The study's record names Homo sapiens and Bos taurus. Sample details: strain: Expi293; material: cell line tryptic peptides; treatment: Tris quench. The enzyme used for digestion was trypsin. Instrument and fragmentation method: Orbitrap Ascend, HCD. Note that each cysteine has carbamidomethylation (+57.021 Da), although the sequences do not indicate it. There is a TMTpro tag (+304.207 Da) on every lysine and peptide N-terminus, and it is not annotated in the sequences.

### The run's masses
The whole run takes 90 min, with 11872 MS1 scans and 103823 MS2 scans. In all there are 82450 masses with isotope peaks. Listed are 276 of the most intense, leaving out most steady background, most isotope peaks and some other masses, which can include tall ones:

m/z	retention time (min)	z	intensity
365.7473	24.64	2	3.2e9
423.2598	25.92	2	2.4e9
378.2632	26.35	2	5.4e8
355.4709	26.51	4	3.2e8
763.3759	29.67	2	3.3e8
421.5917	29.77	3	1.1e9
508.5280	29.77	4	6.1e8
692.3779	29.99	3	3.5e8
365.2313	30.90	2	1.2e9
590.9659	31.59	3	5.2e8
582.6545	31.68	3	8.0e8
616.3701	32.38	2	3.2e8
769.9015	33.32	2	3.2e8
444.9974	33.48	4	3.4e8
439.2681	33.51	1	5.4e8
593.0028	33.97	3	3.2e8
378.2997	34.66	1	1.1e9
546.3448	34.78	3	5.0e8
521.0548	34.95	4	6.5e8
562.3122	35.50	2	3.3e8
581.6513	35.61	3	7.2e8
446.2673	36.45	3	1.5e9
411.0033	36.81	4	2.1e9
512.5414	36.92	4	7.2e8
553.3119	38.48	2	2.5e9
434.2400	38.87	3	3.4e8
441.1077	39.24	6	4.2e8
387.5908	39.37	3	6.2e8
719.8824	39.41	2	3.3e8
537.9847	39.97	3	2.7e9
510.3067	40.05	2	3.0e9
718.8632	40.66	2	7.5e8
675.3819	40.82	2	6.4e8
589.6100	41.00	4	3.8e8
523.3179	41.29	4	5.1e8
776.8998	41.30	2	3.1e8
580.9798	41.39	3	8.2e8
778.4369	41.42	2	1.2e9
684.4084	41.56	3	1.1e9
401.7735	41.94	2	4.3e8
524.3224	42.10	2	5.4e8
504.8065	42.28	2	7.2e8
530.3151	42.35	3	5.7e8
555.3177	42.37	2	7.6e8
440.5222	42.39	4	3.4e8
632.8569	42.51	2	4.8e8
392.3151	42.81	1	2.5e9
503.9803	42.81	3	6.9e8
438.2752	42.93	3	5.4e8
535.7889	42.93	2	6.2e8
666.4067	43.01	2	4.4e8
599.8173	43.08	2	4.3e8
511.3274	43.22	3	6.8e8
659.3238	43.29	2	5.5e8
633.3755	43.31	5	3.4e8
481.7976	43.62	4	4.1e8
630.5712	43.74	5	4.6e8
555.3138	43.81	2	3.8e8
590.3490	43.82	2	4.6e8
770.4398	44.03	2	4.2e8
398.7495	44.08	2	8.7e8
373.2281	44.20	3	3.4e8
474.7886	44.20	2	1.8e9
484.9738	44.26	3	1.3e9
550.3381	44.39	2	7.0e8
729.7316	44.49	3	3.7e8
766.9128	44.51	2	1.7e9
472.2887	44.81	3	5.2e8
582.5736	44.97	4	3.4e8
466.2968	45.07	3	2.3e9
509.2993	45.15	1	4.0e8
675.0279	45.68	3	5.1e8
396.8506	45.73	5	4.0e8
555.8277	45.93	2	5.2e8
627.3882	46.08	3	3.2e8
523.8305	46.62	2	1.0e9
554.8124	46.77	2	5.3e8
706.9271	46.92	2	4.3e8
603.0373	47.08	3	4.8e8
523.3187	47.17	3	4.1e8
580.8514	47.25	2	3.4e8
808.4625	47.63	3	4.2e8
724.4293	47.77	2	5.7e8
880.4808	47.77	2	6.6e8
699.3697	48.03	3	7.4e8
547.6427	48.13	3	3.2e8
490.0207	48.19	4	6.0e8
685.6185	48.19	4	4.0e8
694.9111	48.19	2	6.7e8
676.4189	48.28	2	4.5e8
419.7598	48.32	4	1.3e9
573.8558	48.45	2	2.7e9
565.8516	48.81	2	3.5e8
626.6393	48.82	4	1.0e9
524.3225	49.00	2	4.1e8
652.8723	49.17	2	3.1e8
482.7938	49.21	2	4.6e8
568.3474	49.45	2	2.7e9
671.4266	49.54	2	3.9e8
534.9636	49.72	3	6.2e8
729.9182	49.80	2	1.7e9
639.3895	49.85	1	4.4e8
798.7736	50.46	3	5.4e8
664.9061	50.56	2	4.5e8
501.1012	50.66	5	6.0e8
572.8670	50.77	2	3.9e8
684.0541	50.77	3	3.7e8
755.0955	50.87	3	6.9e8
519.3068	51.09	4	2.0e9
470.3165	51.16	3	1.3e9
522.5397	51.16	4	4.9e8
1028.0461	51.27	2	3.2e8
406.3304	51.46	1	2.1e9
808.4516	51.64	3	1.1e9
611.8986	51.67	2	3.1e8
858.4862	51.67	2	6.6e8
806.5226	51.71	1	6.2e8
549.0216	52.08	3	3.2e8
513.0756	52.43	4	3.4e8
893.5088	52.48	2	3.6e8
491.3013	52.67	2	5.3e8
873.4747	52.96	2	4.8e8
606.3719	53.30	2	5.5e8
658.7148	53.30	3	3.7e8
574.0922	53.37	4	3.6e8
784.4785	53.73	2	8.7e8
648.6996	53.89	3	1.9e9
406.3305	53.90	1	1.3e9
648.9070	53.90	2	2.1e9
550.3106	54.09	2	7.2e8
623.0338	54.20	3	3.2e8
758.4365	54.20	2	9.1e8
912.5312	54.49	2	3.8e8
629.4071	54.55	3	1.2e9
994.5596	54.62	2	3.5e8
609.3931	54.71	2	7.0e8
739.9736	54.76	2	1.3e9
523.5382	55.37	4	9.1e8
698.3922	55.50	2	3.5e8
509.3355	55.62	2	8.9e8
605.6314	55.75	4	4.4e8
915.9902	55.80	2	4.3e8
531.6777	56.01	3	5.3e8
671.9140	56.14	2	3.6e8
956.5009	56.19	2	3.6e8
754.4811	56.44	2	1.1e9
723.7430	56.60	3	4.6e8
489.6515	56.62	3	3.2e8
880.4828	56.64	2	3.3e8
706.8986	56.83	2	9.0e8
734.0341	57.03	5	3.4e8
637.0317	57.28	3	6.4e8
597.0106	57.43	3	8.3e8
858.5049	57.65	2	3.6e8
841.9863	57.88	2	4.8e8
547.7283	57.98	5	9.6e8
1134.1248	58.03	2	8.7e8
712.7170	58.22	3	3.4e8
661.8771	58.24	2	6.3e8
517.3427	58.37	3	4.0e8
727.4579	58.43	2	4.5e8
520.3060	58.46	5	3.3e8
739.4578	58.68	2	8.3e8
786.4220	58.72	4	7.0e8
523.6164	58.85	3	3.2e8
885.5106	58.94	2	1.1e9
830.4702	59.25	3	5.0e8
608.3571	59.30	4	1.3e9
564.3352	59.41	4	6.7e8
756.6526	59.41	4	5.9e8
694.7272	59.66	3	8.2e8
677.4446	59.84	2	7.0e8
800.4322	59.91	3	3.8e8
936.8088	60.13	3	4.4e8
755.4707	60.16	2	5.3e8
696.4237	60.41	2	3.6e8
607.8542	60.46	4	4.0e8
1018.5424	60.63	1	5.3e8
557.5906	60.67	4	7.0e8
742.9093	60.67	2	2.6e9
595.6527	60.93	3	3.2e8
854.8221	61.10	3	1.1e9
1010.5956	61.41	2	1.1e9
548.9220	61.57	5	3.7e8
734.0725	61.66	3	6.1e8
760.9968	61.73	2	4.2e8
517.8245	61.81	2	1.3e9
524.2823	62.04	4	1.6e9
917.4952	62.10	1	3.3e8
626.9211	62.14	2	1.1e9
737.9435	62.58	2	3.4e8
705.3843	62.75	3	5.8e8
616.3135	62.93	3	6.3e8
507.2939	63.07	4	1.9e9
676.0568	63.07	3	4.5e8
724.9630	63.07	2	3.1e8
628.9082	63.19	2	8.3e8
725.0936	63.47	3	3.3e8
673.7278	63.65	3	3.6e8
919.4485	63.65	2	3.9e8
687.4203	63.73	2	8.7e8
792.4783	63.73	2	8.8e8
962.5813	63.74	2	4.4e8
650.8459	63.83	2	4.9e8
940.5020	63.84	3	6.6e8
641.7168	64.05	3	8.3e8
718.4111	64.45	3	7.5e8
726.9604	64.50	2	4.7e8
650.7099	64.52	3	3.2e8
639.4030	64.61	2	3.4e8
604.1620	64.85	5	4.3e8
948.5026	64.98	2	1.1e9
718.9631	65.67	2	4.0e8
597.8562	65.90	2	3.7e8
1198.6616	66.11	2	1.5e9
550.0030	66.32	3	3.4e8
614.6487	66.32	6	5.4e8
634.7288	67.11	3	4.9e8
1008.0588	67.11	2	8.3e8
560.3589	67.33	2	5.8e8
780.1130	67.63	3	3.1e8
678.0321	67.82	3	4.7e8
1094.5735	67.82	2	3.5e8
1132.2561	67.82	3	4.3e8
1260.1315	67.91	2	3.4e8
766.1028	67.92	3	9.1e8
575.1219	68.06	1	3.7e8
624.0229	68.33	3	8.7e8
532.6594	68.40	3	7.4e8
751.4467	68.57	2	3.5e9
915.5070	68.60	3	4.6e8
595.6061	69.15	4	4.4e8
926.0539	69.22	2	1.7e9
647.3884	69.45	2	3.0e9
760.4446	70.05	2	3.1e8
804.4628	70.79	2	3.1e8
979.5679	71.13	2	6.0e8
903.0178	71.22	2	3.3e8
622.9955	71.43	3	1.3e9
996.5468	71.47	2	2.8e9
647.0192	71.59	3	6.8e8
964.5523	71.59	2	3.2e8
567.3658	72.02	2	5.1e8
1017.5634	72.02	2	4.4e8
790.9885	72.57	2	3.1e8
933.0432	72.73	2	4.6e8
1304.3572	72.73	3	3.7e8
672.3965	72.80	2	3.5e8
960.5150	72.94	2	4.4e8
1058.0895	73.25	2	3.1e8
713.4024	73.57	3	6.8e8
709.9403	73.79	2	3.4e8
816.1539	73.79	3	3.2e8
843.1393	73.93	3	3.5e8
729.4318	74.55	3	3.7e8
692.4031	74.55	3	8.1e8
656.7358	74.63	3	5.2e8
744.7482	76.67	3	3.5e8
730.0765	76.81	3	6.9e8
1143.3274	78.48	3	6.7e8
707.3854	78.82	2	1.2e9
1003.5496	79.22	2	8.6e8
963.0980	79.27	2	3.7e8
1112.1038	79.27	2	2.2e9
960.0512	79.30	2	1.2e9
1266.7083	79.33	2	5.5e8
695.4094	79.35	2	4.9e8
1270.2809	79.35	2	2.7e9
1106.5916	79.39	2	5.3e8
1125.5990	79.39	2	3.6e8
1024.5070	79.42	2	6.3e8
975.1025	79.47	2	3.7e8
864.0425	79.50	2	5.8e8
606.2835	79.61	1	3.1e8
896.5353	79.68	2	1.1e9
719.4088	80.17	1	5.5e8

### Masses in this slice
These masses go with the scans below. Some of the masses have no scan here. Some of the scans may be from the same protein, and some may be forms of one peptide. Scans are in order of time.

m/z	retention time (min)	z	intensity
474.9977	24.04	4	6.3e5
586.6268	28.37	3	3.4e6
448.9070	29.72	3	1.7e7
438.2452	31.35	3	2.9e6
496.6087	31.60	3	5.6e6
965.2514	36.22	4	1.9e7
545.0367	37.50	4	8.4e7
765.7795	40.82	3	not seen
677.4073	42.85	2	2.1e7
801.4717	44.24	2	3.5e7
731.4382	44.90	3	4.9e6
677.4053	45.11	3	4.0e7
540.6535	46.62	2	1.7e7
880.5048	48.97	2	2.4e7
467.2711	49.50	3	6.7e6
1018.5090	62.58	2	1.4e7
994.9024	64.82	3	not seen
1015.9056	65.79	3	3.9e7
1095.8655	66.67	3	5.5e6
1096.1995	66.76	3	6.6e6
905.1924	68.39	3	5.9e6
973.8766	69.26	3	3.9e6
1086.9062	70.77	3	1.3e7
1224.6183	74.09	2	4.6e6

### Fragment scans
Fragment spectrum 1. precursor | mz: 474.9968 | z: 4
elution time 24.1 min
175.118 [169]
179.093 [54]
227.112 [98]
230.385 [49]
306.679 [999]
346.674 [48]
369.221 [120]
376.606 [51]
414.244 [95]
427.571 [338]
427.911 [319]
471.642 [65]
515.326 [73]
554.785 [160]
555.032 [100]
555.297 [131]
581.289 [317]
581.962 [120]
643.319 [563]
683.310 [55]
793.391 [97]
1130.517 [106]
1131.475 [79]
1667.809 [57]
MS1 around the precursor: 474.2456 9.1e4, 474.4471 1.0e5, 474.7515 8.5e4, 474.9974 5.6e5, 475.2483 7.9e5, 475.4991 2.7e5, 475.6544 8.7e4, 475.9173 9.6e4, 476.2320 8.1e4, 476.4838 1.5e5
Interpreted peaks: 175.118 y1; 369.221 y3; 306.679 y5^2+; 683.310 y12^2+; 643.319 b9^2+; 515.326 b2-17
Match: ARPPEEGEDSRPPR - 90%
Source protein: Histone-lysine N-methyltransferase 2D (KMT2D, O14686)

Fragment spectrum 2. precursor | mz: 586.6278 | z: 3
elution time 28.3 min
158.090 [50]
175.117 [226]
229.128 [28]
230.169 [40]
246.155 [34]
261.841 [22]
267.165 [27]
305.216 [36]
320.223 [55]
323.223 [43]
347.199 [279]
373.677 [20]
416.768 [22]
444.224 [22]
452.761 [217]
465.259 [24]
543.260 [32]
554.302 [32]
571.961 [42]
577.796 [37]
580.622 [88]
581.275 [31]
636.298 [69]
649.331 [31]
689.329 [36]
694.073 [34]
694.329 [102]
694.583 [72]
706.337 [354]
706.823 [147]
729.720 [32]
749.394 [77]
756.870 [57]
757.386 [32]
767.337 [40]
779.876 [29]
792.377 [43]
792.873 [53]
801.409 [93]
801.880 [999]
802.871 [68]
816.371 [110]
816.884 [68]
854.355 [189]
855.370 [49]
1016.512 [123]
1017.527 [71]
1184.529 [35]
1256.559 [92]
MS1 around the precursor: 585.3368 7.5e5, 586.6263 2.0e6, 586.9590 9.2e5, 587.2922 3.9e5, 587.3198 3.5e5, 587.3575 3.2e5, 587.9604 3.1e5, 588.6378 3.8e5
Interpreted peaks: 175.117 y1; 246.155 y2; 347.199 y3; 636.298 y6; 767.337 y7; 854.355 y8; 452.761 b5^2+; 706.337 b10^2+; 756.870 b11^2+; 792.377 b12^2+; 158.090 y1-17; 229.128 y2-17; 444.224 y4-18; 580.622 parent-18^3+; 305.216 intact tag; 792.873 b12^2+ iso1
Match: LRSQDSMSSDTAR - 99%
Source protein: DNA replication licensing factor MCM3 (MCM3, P25205)

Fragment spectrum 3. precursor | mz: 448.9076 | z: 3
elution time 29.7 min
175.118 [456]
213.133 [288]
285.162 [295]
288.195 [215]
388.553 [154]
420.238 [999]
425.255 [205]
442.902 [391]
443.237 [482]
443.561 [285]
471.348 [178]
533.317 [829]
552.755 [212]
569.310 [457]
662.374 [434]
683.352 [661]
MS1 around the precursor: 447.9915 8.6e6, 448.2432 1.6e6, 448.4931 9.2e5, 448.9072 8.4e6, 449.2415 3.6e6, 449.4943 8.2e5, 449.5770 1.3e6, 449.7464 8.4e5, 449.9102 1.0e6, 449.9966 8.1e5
Interpreted peaks: 175.118 y1; 288.195 y2; 425.255 y3; 213.133 y3^2+; 569.310 y5; 285.162 y5^2+; 683.352 y6; 420.238 b1; 533.317 b2; 662.374 b3; 442.902 parent-18^3+; 443.237 parent-17^3+
Match: DLENGSHIR - 99%
Source protein: DNA replication licensing factor MCM3 (MCM3, P25205)

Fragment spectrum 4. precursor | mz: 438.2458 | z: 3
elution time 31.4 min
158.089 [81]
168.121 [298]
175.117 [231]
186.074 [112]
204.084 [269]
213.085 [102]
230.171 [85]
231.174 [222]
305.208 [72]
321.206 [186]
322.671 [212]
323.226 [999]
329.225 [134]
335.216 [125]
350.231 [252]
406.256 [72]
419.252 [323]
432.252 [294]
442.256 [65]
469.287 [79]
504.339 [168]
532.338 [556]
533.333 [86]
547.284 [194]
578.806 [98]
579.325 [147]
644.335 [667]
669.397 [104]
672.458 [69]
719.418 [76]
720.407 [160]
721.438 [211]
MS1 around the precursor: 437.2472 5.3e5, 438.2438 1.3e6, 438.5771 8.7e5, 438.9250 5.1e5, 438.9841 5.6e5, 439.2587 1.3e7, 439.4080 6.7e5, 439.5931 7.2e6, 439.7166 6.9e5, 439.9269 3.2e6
Interpreted peaks: 175.117 y1; 432.252 y4; 547.284 y5; 644.335 y6; 322.671 y6^2+; 419.252 b1; 532.338 b2; 669.397 b3; 158.089 y1-17; 504.339 a2; 213.085 int(PD)
Match: NLHPDVTGR - 99%
Source protein: S-phase kinase-associated protein 2 (SKP2, Q13309)

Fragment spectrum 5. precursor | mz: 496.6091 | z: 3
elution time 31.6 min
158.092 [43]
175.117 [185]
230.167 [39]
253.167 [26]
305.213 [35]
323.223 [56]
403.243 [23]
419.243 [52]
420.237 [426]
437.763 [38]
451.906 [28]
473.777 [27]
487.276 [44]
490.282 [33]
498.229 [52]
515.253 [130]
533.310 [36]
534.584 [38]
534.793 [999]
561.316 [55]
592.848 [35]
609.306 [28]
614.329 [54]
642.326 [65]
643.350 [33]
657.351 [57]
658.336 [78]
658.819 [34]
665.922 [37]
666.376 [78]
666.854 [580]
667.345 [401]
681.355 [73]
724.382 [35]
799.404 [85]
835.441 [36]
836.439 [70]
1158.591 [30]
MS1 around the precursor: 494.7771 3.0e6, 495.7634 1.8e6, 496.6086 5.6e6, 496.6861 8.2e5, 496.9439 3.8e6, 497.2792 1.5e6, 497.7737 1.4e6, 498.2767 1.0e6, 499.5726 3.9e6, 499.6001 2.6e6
Interpreted peaks: 175.117 y1; 515.253 y5; 614.329 y6; 799.404 y8; 534.793 y10^2+; 420.237 b1; 437.763 b5^2+; 592.848 b9^2+; 657.351 b10^2+; 158.092 y1-17; 498.229 y5-17; 724.382 y7-18; 305.213 intact tag
Match: DLRGQVPGGER - 99%
Source protein: Mapk-regulated corepressor-interacting protein 1 (MCRIP1, C9JLW8)

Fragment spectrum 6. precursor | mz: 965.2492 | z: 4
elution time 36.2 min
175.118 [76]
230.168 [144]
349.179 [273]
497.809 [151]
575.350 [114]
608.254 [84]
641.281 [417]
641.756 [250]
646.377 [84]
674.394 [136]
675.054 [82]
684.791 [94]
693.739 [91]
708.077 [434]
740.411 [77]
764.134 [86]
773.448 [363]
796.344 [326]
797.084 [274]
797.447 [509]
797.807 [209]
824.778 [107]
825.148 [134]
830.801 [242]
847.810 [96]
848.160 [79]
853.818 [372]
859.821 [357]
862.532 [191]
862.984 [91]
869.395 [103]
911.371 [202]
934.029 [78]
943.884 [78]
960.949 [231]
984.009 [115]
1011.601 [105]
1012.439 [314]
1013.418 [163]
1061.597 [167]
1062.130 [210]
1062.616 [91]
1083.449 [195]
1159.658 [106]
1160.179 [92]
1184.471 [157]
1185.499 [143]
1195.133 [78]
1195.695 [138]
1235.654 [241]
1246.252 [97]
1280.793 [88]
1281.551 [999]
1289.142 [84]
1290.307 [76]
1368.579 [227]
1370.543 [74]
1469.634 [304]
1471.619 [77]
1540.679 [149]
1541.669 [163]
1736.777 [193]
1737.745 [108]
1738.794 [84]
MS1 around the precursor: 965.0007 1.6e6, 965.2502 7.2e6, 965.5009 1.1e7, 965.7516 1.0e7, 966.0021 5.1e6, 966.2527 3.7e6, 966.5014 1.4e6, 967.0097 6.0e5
Interpreted peaks: 175.118 y1; 349.179 y3; 608.254 y6; 796.344 y8; 911.371 y9; 1083.449 y11; 1184.471 y12; 1281.551 y13; 641.281 y13^2+; 1368.579 y14; 684.791 y14^2+; 1469.634 y15; 1540.679 y16; 1736.777 y18; 497.809 b3^2+; 646.377 b6^2+; 862.532 b7^2+; 575.350 b7^3+; 674.394 b10^3+; 1061.597 b11^2+; 708.077 b11^3+; 1159.658 b13^2+; 773.448 b13^3+; 830.801 b15^3+; 859.821 b16^3+; 1541.669 y16 iso1
Match: QEKPAEKPAETPVATSPTATDSTSGDSSR - 99%
Source protein: UV excision repair protein RAD23 homolog B (RAD23B, P54727)

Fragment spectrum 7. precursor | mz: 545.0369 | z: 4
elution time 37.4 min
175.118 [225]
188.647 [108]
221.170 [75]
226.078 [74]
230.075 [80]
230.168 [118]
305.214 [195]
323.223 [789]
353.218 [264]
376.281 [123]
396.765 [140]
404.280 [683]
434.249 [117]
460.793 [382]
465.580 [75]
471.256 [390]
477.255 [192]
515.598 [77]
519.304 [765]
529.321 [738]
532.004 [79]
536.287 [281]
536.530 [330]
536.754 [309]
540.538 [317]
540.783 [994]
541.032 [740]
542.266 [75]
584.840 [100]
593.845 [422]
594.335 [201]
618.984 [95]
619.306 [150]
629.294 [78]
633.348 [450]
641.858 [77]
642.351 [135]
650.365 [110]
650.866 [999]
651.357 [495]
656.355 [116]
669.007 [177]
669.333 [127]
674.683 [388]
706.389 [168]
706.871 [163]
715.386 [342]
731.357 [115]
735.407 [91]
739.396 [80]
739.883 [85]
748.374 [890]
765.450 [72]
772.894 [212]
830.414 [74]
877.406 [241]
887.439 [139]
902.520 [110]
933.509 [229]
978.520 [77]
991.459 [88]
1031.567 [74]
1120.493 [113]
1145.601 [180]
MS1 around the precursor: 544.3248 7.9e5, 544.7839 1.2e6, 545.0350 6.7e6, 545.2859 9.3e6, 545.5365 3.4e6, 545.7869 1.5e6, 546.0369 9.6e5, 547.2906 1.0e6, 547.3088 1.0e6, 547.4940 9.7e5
Interpreted peaks: none made
Match: unassigned

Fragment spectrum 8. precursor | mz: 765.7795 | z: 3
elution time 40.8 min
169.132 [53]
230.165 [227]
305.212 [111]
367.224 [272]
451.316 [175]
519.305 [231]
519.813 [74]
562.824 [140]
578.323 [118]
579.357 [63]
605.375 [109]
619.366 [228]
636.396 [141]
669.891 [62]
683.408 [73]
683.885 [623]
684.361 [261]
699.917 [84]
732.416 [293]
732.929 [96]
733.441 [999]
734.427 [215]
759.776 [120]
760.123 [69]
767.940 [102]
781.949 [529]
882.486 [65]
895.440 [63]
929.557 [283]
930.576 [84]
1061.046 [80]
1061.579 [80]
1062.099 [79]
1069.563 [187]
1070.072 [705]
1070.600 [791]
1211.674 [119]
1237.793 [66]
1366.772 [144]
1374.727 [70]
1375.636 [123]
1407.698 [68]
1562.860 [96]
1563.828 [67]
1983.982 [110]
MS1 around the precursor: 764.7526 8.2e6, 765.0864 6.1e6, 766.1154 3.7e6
Interpreted peaks: 451.316 y1; 636.396 y3; 733.441 y4; 367.224 y4^2+; 929.557 y6; 519.305 b4^2+; 562.824 b5^2+; 619.366 b6^2+; 1366.772 b7; 683.885 b7^2+; 732.416 b8^2+; 1562.860 b9; 781.949 b9^2+; 759.776 parent-18^3+; 305.212 intact tag
Match: KGQDSIEPVPGQK - 99%
Source protein: Translation initiation factor eIF2B subunit gamma (EIF2B3, Q9NR50)

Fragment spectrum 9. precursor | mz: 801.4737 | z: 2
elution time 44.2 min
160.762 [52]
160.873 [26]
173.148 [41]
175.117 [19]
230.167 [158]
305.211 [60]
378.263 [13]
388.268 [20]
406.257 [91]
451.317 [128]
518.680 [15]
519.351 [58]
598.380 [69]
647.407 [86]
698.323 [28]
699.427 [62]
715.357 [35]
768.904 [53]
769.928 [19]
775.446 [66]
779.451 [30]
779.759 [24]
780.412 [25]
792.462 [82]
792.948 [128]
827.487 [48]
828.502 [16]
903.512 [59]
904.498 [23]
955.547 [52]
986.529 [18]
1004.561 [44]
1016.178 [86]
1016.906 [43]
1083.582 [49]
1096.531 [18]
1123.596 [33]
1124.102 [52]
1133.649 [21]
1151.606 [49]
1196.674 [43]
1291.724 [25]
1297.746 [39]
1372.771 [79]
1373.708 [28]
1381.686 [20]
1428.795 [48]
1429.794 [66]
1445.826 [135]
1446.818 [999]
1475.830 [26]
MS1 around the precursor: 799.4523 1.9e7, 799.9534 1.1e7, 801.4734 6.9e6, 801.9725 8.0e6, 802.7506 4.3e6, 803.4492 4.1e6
Interpreted peaks: 451.317 y1; 598.380 y2; 699.427 y3; 827.487 y4; 955.547 y5; 1083.582 y6; 1196.674 y7; 406.257 b1; 519.351 b2; 647.407 b3; 775.446 b4; 903.512 b5; 1004.561 b6; 1151.606 b7; 378.263 a1; 792.462 parent-18^2+; 792.948 parent-17^2+; 305.211 intact tag
Match: TLQQQTFK - 99%
Source protein: UV excision repair protein RAD23 homolog B (RAD23B, P54727) (or a close relative)

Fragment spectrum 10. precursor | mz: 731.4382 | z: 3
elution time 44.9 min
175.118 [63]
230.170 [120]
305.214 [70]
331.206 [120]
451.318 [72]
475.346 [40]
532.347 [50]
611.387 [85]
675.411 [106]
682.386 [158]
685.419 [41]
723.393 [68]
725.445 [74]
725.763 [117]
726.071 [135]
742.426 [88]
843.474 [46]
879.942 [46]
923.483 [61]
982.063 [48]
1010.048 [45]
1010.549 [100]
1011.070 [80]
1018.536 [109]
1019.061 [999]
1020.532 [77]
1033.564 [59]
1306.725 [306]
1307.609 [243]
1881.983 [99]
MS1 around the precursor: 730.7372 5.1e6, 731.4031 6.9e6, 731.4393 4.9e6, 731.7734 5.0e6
Interpreted peaks: 451.318 y1; 685.419 y3; 742.426 y4; 843.474 y5; 475.346 b3^2+; 532.347 b4^2+; 611.387 b6^2+; 675.411 b7^2+; 725.445 parent-18^3+; 725.763 parent-17^3+; 305.214 intact tag
Match: KIVNSAQTGSFK - 90%
Source protein: ATP synthase F(0) complex subunit g, mitochondrial (ATP5MG, O75964)

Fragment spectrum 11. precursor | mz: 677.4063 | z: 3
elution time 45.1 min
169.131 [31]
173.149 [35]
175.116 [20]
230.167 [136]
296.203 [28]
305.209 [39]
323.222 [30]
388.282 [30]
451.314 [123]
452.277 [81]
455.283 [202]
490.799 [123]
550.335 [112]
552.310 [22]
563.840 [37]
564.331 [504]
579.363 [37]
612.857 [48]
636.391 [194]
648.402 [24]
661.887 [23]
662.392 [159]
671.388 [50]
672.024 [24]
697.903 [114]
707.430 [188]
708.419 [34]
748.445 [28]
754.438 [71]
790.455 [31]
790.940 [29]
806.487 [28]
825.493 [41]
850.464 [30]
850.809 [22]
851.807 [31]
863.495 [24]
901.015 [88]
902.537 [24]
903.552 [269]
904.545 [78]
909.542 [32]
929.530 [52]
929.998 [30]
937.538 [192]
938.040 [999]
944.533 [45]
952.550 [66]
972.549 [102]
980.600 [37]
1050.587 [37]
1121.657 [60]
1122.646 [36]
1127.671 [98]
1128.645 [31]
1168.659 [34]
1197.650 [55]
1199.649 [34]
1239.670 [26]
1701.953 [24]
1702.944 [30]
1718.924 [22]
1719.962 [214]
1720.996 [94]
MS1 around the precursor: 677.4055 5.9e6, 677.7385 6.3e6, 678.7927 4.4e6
Interpreted peaks: 451.314 y1; 579.363 y2; 636.391 y3; 707.430 y4; 806.487 y5; 903.552 y6; 452.277 y6^2+; 1121.657 y8; 909.542 b3; 455.283 b3^2+; 980.600 b4; 490.799 b4^2+; 1127.671 b5; 564.331 b5^2+; 612.857 b6^2+; 662.392 b7^2+; 697.903 b8^2+; 790.455 b10^2+; 671.388 parent-18^3+; 305.209 intact tag
Match: GKDAFPVAGQK - 99%
Source protein: UV excision repair protein RAD23 homolog B (RAD23B, P54727)

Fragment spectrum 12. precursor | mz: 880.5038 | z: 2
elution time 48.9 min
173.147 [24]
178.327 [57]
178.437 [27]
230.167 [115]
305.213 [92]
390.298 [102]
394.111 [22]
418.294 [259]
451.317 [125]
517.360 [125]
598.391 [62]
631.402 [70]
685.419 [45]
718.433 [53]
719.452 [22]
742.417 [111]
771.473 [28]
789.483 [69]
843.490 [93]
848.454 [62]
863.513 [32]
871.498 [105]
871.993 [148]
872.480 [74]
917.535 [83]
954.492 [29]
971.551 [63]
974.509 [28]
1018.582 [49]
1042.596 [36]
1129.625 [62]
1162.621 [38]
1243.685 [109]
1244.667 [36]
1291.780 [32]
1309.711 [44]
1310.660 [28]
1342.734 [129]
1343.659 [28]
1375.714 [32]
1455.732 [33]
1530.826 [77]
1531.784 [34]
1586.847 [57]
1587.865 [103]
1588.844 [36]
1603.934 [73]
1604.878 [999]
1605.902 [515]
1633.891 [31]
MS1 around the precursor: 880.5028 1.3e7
Relative to scan 10, the neutral mass is about 432.30 Da lighter. The peaks in common include that scan's y1, y3 and y5.
Interpreted peaks: 451.317 y1; 598.391 y2; 685.419 y3; 843.490 y5; 971.551 y6; 1042.596 y7; 1129.625 y8; 1342.734 y10; 418.294 b1; 517.360 b2; 631.402 b3; 718.433 b4; 789.483 b5; 917.535 b6; 1018.582 b7; 1162.621 b9; 1309.711 b10; 771.473 b5-18; 390.298 a1; 871.498 parent-18^2+; 871.993 parent-17^2+; 305.213 intact tag
Match: IVNSAQTGSFK - 99%
Source protein: ATP synthase F(0) complex subunit g, mitochondrial (ATP5MG, O75964)

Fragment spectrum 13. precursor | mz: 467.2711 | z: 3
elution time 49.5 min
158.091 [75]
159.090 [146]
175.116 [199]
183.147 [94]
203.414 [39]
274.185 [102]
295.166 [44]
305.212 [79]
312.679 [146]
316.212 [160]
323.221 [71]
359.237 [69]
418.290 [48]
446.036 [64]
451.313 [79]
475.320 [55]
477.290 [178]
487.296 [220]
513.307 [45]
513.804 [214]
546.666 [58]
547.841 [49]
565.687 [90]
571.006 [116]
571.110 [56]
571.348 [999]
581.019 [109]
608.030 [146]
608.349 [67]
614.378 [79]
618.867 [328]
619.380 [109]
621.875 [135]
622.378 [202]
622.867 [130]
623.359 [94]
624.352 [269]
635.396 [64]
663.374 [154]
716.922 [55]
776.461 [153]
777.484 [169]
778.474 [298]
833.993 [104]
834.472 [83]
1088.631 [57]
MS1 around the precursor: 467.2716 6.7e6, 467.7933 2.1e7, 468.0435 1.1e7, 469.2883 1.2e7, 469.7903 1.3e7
Interpreted peaks: 175.116 y1; 359.237 y3; 487.296 y4; 624.352 y5; 312.679 y5^2+; 477.290 b2; 663.374 b3; 776.461 b4; 158.091 y1-17; 159.090 immonium W; 305.212 intact tag
Match: ATWLHQALR - 99%
Source protein: C-terminal-binding protein 1 (CTBP1, Q13363)

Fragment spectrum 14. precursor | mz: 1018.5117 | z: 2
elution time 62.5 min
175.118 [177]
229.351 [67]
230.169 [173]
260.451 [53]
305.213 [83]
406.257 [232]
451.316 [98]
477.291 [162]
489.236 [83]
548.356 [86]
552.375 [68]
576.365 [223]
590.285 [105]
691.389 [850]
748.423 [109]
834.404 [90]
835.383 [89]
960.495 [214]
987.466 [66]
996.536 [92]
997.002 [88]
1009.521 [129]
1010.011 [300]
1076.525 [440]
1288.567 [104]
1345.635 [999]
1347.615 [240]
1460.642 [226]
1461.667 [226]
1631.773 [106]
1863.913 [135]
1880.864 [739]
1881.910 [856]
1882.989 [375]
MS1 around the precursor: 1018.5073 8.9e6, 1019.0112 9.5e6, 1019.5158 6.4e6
Interpreted peaks: 175.118 y1; 489.236 y4; 590.285 y5; 834.404 y7; 1076.525 y9; 1345.635 y12; 1460.642 y13; 406.257 b1; 477.291 b2; 576.365 b3; 691.389 b4; 748.423 b5; 960.495 b7; 1009.521 parent-18^2+; 1010.011 parent-17^2+; 305.213 intact tag
Match: TAVDGPDLEMLTGQER - 99%
Source protein: Peptidyl-prolyl cis-trans isomerase FKBP8 (FKBP8, Q14318)

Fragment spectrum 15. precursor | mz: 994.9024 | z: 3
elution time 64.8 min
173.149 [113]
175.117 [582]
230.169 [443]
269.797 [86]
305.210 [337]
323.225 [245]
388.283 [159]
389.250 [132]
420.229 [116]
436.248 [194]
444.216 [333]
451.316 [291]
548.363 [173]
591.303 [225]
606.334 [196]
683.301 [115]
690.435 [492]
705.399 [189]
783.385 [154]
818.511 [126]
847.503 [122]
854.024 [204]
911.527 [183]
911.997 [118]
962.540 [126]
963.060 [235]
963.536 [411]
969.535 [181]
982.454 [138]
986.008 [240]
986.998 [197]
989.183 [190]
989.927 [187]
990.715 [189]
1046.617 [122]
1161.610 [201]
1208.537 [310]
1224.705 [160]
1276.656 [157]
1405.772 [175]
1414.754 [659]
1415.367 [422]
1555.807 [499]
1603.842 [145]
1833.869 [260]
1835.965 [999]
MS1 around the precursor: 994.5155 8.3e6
Interpreted peaks: 175.117 y1; 444.216 y4; 690.435 y7^2+; 854.024 y10^2+; 911.527 y11^2+; 606.334 b3; 705.399 b4; 1046.617 b7; 1161.610 b8; 1276.656 b9; 1603.842 b12; 305.210 intact tag
Match: SVDVILDDDLVDKAKPGDR - 90%
Source protein: DNA replication licensing factor MCM3 (MCM3, P25205)

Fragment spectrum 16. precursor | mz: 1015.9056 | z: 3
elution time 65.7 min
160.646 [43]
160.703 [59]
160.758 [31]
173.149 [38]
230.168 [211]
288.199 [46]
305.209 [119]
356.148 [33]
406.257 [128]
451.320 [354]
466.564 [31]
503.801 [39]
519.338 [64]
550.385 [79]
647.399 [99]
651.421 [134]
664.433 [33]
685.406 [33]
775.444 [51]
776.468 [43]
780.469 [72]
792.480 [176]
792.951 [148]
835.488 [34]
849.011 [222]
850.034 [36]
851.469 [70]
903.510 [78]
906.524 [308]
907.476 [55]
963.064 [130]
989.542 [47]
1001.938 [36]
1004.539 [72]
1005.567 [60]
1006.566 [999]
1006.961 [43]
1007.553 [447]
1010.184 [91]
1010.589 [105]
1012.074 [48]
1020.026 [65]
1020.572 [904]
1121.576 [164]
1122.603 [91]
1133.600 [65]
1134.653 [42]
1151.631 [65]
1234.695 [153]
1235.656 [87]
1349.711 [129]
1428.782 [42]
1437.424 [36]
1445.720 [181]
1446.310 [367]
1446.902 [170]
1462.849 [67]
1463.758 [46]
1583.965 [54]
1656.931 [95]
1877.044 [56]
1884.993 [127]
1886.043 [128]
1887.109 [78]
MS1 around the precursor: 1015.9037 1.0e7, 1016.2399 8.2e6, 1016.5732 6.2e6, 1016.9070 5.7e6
Relative to scan 9, this peptide measures about 1443.76 Da heavier. Recurring here: scan 9's b1, b2, b3, b4, b5, b7 and y1.
Interpreted peaks: 451.320 y1; 550.385 y2; 651.421 y3; 780.469 y4; 1006.566 y6; 1121.576 y7; 1234.695 y8; 1349.711 y9; 406.257 b1; 519.338 b2; 647.399 b3; 775.444 b4; 903.510 b5; 1151.631 b7; 1583.965 b8; 792.480 b8^2+; 849.011 b9^2+; 906.524 b10^2+; 963.064 b11^2+; 1020.572 b12^2+; 989.542 y6-17; 1877.044 y11-18; 1133.600 b7-18; 1012.074 b12-17^2+
Match: TLQQQTFKIDIDPEETVK - 99%
Source protein: UV excision repair protein RAD23 homolog B (RAD23B, P54727)

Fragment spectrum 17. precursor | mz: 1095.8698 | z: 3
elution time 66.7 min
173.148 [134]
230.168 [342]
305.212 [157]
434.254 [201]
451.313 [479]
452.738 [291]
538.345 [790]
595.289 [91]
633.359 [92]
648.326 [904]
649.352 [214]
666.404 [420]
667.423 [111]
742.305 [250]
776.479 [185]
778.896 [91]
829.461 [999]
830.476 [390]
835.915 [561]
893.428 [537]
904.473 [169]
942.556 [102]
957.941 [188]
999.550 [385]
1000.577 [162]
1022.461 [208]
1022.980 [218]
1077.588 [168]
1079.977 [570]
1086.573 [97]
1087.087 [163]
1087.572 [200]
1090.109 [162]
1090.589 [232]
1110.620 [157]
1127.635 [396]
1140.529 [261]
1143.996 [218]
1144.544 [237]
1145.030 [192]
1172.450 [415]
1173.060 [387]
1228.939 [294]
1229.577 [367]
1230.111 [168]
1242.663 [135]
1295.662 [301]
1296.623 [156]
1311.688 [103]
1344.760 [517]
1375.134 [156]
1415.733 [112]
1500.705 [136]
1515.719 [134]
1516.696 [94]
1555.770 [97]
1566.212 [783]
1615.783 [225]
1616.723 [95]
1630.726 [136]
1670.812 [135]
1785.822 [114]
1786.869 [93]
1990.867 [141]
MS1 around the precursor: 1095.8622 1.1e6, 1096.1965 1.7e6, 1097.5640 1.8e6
Interpreted peaks: 451.313 y1; 538.345 y2; 666.404 y3; 829.461 y4; 942.556 y5; 1127.635 y7; 1242.663 y8; 1615.783 y11; 434.254 b1; 633.359 b3; 904.473 b5; 452.738 b5^2+; 1295.662 b8; 648.326 b8^2+; 1555.770 b10; 1670.812 b11; 835.915 b11^2+; 1785.822 b12; 893.428 b12^2+; 957.941 b13^2+; 1022.461 b14^2+; 1079.977 b15^2+; 1143.996 b16^2+; 1110.620 y7-17; 305.212 intact tag
Match: EAQRDYLDFLDDEEDQGIYQSK - 99%
Source protein: DNA replication licensing factor MCM3 (MCM3, P25205)

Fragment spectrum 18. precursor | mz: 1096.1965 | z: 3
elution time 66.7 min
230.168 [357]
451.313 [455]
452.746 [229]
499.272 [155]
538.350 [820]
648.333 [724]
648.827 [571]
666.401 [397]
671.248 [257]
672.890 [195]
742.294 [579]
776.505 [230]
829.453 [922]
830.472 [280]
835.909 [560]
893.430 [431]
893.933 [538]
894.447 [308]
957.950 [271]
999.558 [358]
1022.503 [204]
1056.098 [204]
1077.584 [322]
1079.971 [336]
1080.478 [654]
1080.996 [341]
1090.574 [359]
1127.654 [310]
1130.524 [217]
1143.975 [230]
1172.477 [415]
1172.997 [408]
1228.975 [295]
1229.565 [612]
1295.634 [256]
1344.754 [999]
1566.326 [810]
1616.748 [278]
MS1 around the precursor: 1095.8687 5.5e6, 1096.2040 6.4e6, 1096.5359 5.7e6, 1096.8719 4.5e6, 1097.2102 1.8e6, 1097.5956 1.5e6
Interpreted peaks: 451.313 y1; 538.350 y2; 666.401 y3; 829.453 y4; 999.558 y6; 1127.654 y7; 452.746 b5^2+; 1295.634 b8; 648.333 b8^2+; 835.909 b11^2+; 893.430 b12^2+; 957.950 b13^2+; 1079.971 b15^2+; 893.933 b12^2+ iso1; 1080.478 b15^2+ iso1
Match: EAQRDYLDFLDDEEDQGIYQSK with an M+1 precursor - 75%; EAQRDYLDFLDDEEDQ(deam)GIYQSK - 10%
The 1 Da shift has two readings: isotope or deamidation.
Source protein: DNA replication licensing factor MCM3 (MCM3, P25205)

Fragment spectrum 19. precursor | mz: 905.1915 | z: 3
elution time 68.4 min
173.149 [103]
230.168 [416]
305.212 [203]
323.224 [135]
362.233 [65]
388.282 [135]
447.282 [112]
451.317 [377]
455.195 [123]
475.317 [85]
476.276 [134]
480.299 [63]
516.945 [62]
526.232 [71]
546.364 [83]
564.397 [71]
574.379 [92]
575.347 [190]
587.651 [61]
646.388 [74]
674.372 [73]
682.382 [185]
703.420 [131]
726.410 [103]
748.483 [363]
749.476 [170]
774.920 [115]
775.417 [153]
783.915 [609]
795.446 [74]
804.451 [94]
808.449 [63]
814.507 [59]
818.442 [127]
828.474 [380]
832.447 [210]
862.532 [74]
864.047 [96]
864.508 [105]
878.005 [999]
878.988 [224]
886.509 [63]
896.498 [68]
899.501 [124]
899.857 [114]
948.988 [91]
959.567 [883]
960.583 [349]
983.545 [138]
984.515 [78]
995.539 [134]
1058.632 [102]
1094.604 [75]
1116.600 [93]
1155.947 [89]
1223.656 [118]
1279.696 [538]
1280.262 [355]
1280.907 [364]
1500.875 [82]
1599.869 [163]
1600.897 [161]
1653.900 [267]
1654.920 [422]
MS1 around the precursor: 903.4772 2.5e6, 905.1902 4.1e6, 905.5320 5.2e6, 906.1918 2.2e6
Interpreted peaks: 451.317 y1; 564.397 y2; 748.483 y4; 862.532 y5; 959.567 y6; 480.299 y6^2+; 1058.632 y7; 362.233 b1; 475.317 b2; 574.379 b3; 703.420 b4; 995.539 b6; 1094.604 b7; 1223.656 b8; 828.474 b9^2+; 878.005 b10^2+; 983.545 b12^2+; 305.212 intact tag
Match: GLVEEYVEKVPNPSLK - 99%
Source protein: Mapk-regulated corepressor-interacting protein 1 (MCRIP1, C9JLW8)

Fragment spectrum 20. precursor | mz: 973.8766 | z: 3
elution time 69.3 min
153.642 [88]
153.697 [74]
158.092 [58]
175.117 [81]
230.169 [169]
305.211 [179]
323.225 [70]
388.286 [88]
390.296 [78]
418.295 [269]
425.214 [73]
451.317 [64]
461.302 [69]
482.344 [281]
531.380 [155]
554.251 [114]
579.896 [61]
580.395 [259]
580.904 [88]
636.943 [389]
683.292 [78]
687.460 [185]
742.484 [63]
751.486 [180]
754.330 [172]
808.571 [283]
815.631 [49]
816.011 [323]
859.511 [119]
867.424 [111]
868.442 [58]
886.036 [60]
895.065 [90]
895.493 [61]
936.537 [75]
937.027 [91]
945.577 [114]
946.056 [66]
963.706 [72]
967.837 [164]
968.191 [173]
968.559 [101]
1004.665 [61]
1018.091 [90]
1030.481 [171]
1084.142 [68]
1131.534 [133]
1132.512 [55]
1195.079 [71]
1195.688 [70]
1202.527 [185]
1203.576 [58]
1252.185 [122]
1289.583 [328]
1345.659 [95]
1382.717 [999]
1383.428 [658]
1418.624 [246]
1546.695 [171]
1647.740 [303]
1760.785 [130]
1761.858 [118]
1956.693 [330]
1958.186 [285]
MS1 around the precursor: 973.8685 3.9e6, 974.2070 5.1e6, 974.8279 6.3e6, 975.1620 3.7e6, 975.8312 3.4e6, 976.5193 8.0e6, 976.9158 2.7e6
Interpreted peaks: 175.117 y1; 425.214 y3; 554.251 y4; 683.292 y5; 754.330 y6; 867.424 y7; 1030.481 y8; 1131.534 y9; 1289.583 y11; 1418.624 y12; 1546.695 y13; 1647.740 y14; 418.295 b1; 531.380 b2; 482.344 b3^2+; 580.395 b5^2+; 636.943 b6^2+; 687.460 b7^2+; 751.486 b8^2+; 816.011 b9^2+; 895.065 b11^2+; 945.577 b12^2+; 158.092 y1-17; 742.484 b8-18^2+; 886.036 b11-18^2+; 1018.091 b13-18^2+; 390.296 a1; 968.191 parent-17^3+; 305.211 intact tag
Match: IIKPVLTQESATYIAEEYSR - 99%
Source protein: DNA replication licensing factor MCM3 (MCM3, P25205)

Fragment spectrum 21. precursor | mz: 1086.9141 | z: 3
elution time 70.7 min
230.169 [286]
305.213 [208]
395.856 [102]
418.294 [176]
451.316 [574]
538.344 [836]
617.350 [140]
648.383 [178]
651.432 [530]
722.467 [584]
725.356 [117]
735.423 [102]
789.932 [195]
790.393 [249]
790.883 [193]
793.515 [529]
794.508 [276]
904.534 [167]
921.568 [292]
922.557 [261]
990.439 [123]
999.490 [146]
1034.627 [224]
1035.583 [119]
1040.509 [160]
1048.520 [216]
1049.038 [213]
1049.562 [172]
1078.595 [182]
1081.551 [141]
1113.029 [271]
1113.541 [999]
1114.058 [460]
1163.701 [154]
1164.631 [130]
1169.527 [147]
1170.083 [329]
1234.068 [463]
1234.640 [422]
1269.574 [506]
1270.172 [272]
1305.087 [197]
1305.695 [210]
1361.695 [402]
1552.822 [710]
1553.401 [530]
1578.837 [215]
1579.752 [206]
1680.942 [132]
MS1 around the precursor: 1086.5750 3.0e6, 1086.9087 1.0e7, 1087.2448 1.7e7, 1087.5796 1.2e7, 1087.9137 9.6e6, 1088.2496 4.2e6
Interpreted peaks: 451.316 y1; 538.344 y2; 651.432 y3; 722.467 y4; 793.515 y5; 921.568 y6; 1034.627 y7; 1163.701 y8; 1680.942 y13; 418.294 b1; 648.383 b3; 735.423 b4; 617.350 b8^2+; 1048.520 b16^2+; 1113.029 b17^2+; 904.534 y6-17; 1361.695 y22-18^2+; 305.213 intact tag
Match: LTESINRDSEEPFSSVEIQAALSK - 99%
Source protein: DNA replication licensing factor MCM3 (MCM3, P25205)

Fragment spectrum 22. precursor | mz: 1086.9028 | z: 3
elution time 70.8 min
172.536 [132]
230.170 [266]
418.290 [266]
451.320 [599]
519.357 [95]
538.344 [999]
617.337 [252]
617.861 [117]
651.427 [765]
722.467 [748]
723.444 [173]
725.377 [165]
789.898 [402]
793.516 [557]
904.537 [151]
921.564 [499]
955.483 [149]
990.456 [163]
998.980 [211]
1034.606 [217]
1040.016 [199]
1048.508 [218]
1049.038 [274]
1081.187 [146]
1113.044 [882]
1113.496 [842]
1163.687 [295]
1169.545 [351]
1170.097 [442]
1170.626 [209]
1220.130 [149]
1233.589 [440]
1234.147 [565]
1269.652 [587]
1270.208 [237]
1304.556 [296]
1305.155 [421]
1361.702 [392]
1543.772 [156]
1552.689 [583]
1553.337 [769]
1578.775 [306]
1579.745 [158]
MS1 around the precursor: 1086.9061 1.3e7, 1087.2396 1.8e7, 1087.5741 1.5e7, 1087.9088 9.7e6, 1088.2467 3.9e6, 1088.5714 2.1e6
Same precursor as scan 21 and at about the same time. Shared peaks include scan 21's b17^2+, y1, y2, y3, y4, y5, y6 and y8.
Interpreted peaks: 451.320 y1; 538.344 y2; 651.427 y3; 722.467 y4; 793.516 y5; 921.564 y6; 1163.687 y8; 418.290 b1; 617.337 b8^2+; 725.377 b10^2+; 1578.775 b11; 789.898 b11^2+; 955.483 b14^2+; 998.980 b15^2+; 1048.508 b16^2+; 1113.044 b17^2+; 1233.589 b19^2+; 904.537 y6-17; 1361.702 y22-18^2+; 990.456 b15-17^2+; 1040.016 b16-17^2+
Match: LTESINRDSEEPFSSVEIQAALSK - 99%
Source protein: DNA replication licensing factor MCM3 (MCM3, P25205)

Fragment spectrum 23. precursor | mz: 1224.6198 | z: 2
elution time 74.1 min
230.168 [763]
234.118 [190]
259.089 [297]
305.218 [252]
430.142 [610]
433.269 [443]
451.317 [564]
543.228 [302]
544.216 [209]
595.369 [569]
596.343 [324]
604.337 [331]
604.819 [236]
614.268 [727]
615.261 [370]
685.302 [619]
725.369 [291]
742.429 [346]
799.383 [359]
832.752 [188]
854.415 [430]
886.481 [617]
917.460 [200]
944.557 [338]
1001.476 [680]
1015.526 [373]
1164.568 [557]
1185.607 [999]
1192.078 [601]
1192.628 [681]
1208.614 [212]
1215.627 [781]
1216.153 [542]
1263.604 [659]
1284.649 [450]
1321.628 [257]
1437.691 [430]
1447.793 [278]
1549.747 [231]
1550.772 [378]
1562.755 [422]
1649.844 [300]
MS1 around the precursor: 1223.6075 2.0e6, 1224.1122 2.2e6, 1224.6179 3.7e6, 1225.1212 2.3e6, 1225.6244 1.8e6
Interpreted peaks: 451.317 y1; 595.369 y3; 742.429 y4; 886.481 y6; 1015.526 y7; 1447.793 y11; 433.269 b1; 596.343 b2; 725.369 b3; 854.415 b4; 1001.476 b5; 1164.568 b6; 1263.604 b7; 1562.755 b10; 1215.627 parent-18^2+
Match: QYEEFYVGLEGSFGSK - 99%
Source protein: DNA replication licensing factor MCM3 (MCM3, P25205)

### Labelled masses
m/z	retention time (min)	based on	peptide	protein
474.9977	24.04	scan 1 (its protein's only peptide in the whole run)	ARPPEEGEDSRPPR	KMT2D (rests on one peptide)
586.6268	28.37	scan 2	LRSQDSMSSDTAR	MCM3
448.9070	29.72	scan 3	DLENGSHIR	MCM3
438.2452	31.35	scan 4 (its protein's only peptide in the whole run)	NLHPDVTGR	SKP2 (rests on one peptide)
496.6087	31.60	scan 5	DLRGQVPGGER	MCRIP1
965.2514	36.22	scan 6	QEKPAEKPAETPVATSPTATDSTSGDSSR	RAD23B
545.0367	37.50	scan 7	unknown	-
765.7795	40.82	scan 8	KGQDSIEPVPGQK	EIF2B3
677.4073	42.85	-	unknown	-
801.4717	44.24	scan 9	TLQQQTFK	RAD23B (or a close relative)
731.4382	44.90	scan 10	KIVNSAQTGSFK	ATP5MG
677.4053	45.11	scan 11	GKDAFPVAGQK	RAD23B
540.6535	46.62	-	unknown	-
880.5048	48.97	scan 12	IVNSAQTGSFK	ATP5MG
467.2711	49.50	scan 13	ATWLHQALR	CTBP1
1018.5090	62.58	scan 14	TAVDGPDLEMLTGQER	FKBP8
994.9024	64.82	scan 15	SVDVILDDDLVDKAKPGDR	MCM3
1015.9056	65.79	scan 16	TLQQQTFKIDIDPEETVK	RAD23B
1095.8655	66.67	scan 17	EAQRDYLDFLDDEEDQGIYQSK	MCM3
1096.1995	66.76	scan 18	EAQRDYLDFLDDEEDQGIYQSK with an M+1 precursor (uncertain)	MCM3
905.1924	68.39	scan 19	GLVEEYVEKVPNPSLK	MCRIP1
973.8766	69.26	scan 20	IIKPVLTQESATYIAEEYSR	MCM3
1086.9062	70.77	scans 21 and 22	LTESINRDSEEPFSSVEIQAALSK	MCM3
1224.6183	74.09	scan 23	QYEEFYVGLEGSFGSK	MCM3

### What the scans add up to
- Scans 2, 3, 15, 17, 18, 20, 21, 22 and 23: 7 peptides of DNA replication licensing factor MCM3 (MCM3, P25205). These scans cover residues 14-35, 94-109, 216-234, 328-336, 577-609 and 768-791 of its 808 residues.
- Scans 5 and 19: 2 peptides of Mapk-regulated corepressor-interacting protein 1 (MCRIP1, C9JLW8). These scans cover residues 50-76 of its 97 residues.
- Scans 6, 9, 11 and 16: 4 peptides of UV excision repair protein RAD23 homolog B (RAD23B, P54727). These scans cover residues 7-24, 35-45 and 145-173 of its 409 residues. 1 of the peptides could also come from a close relative.
- Scans 10 and 12: 2 peptides of ATP synthase F(0) complex subunit g, mitochondrial (ATP5MG, O75964). These scans cover residues 55-66 of its 103 residues.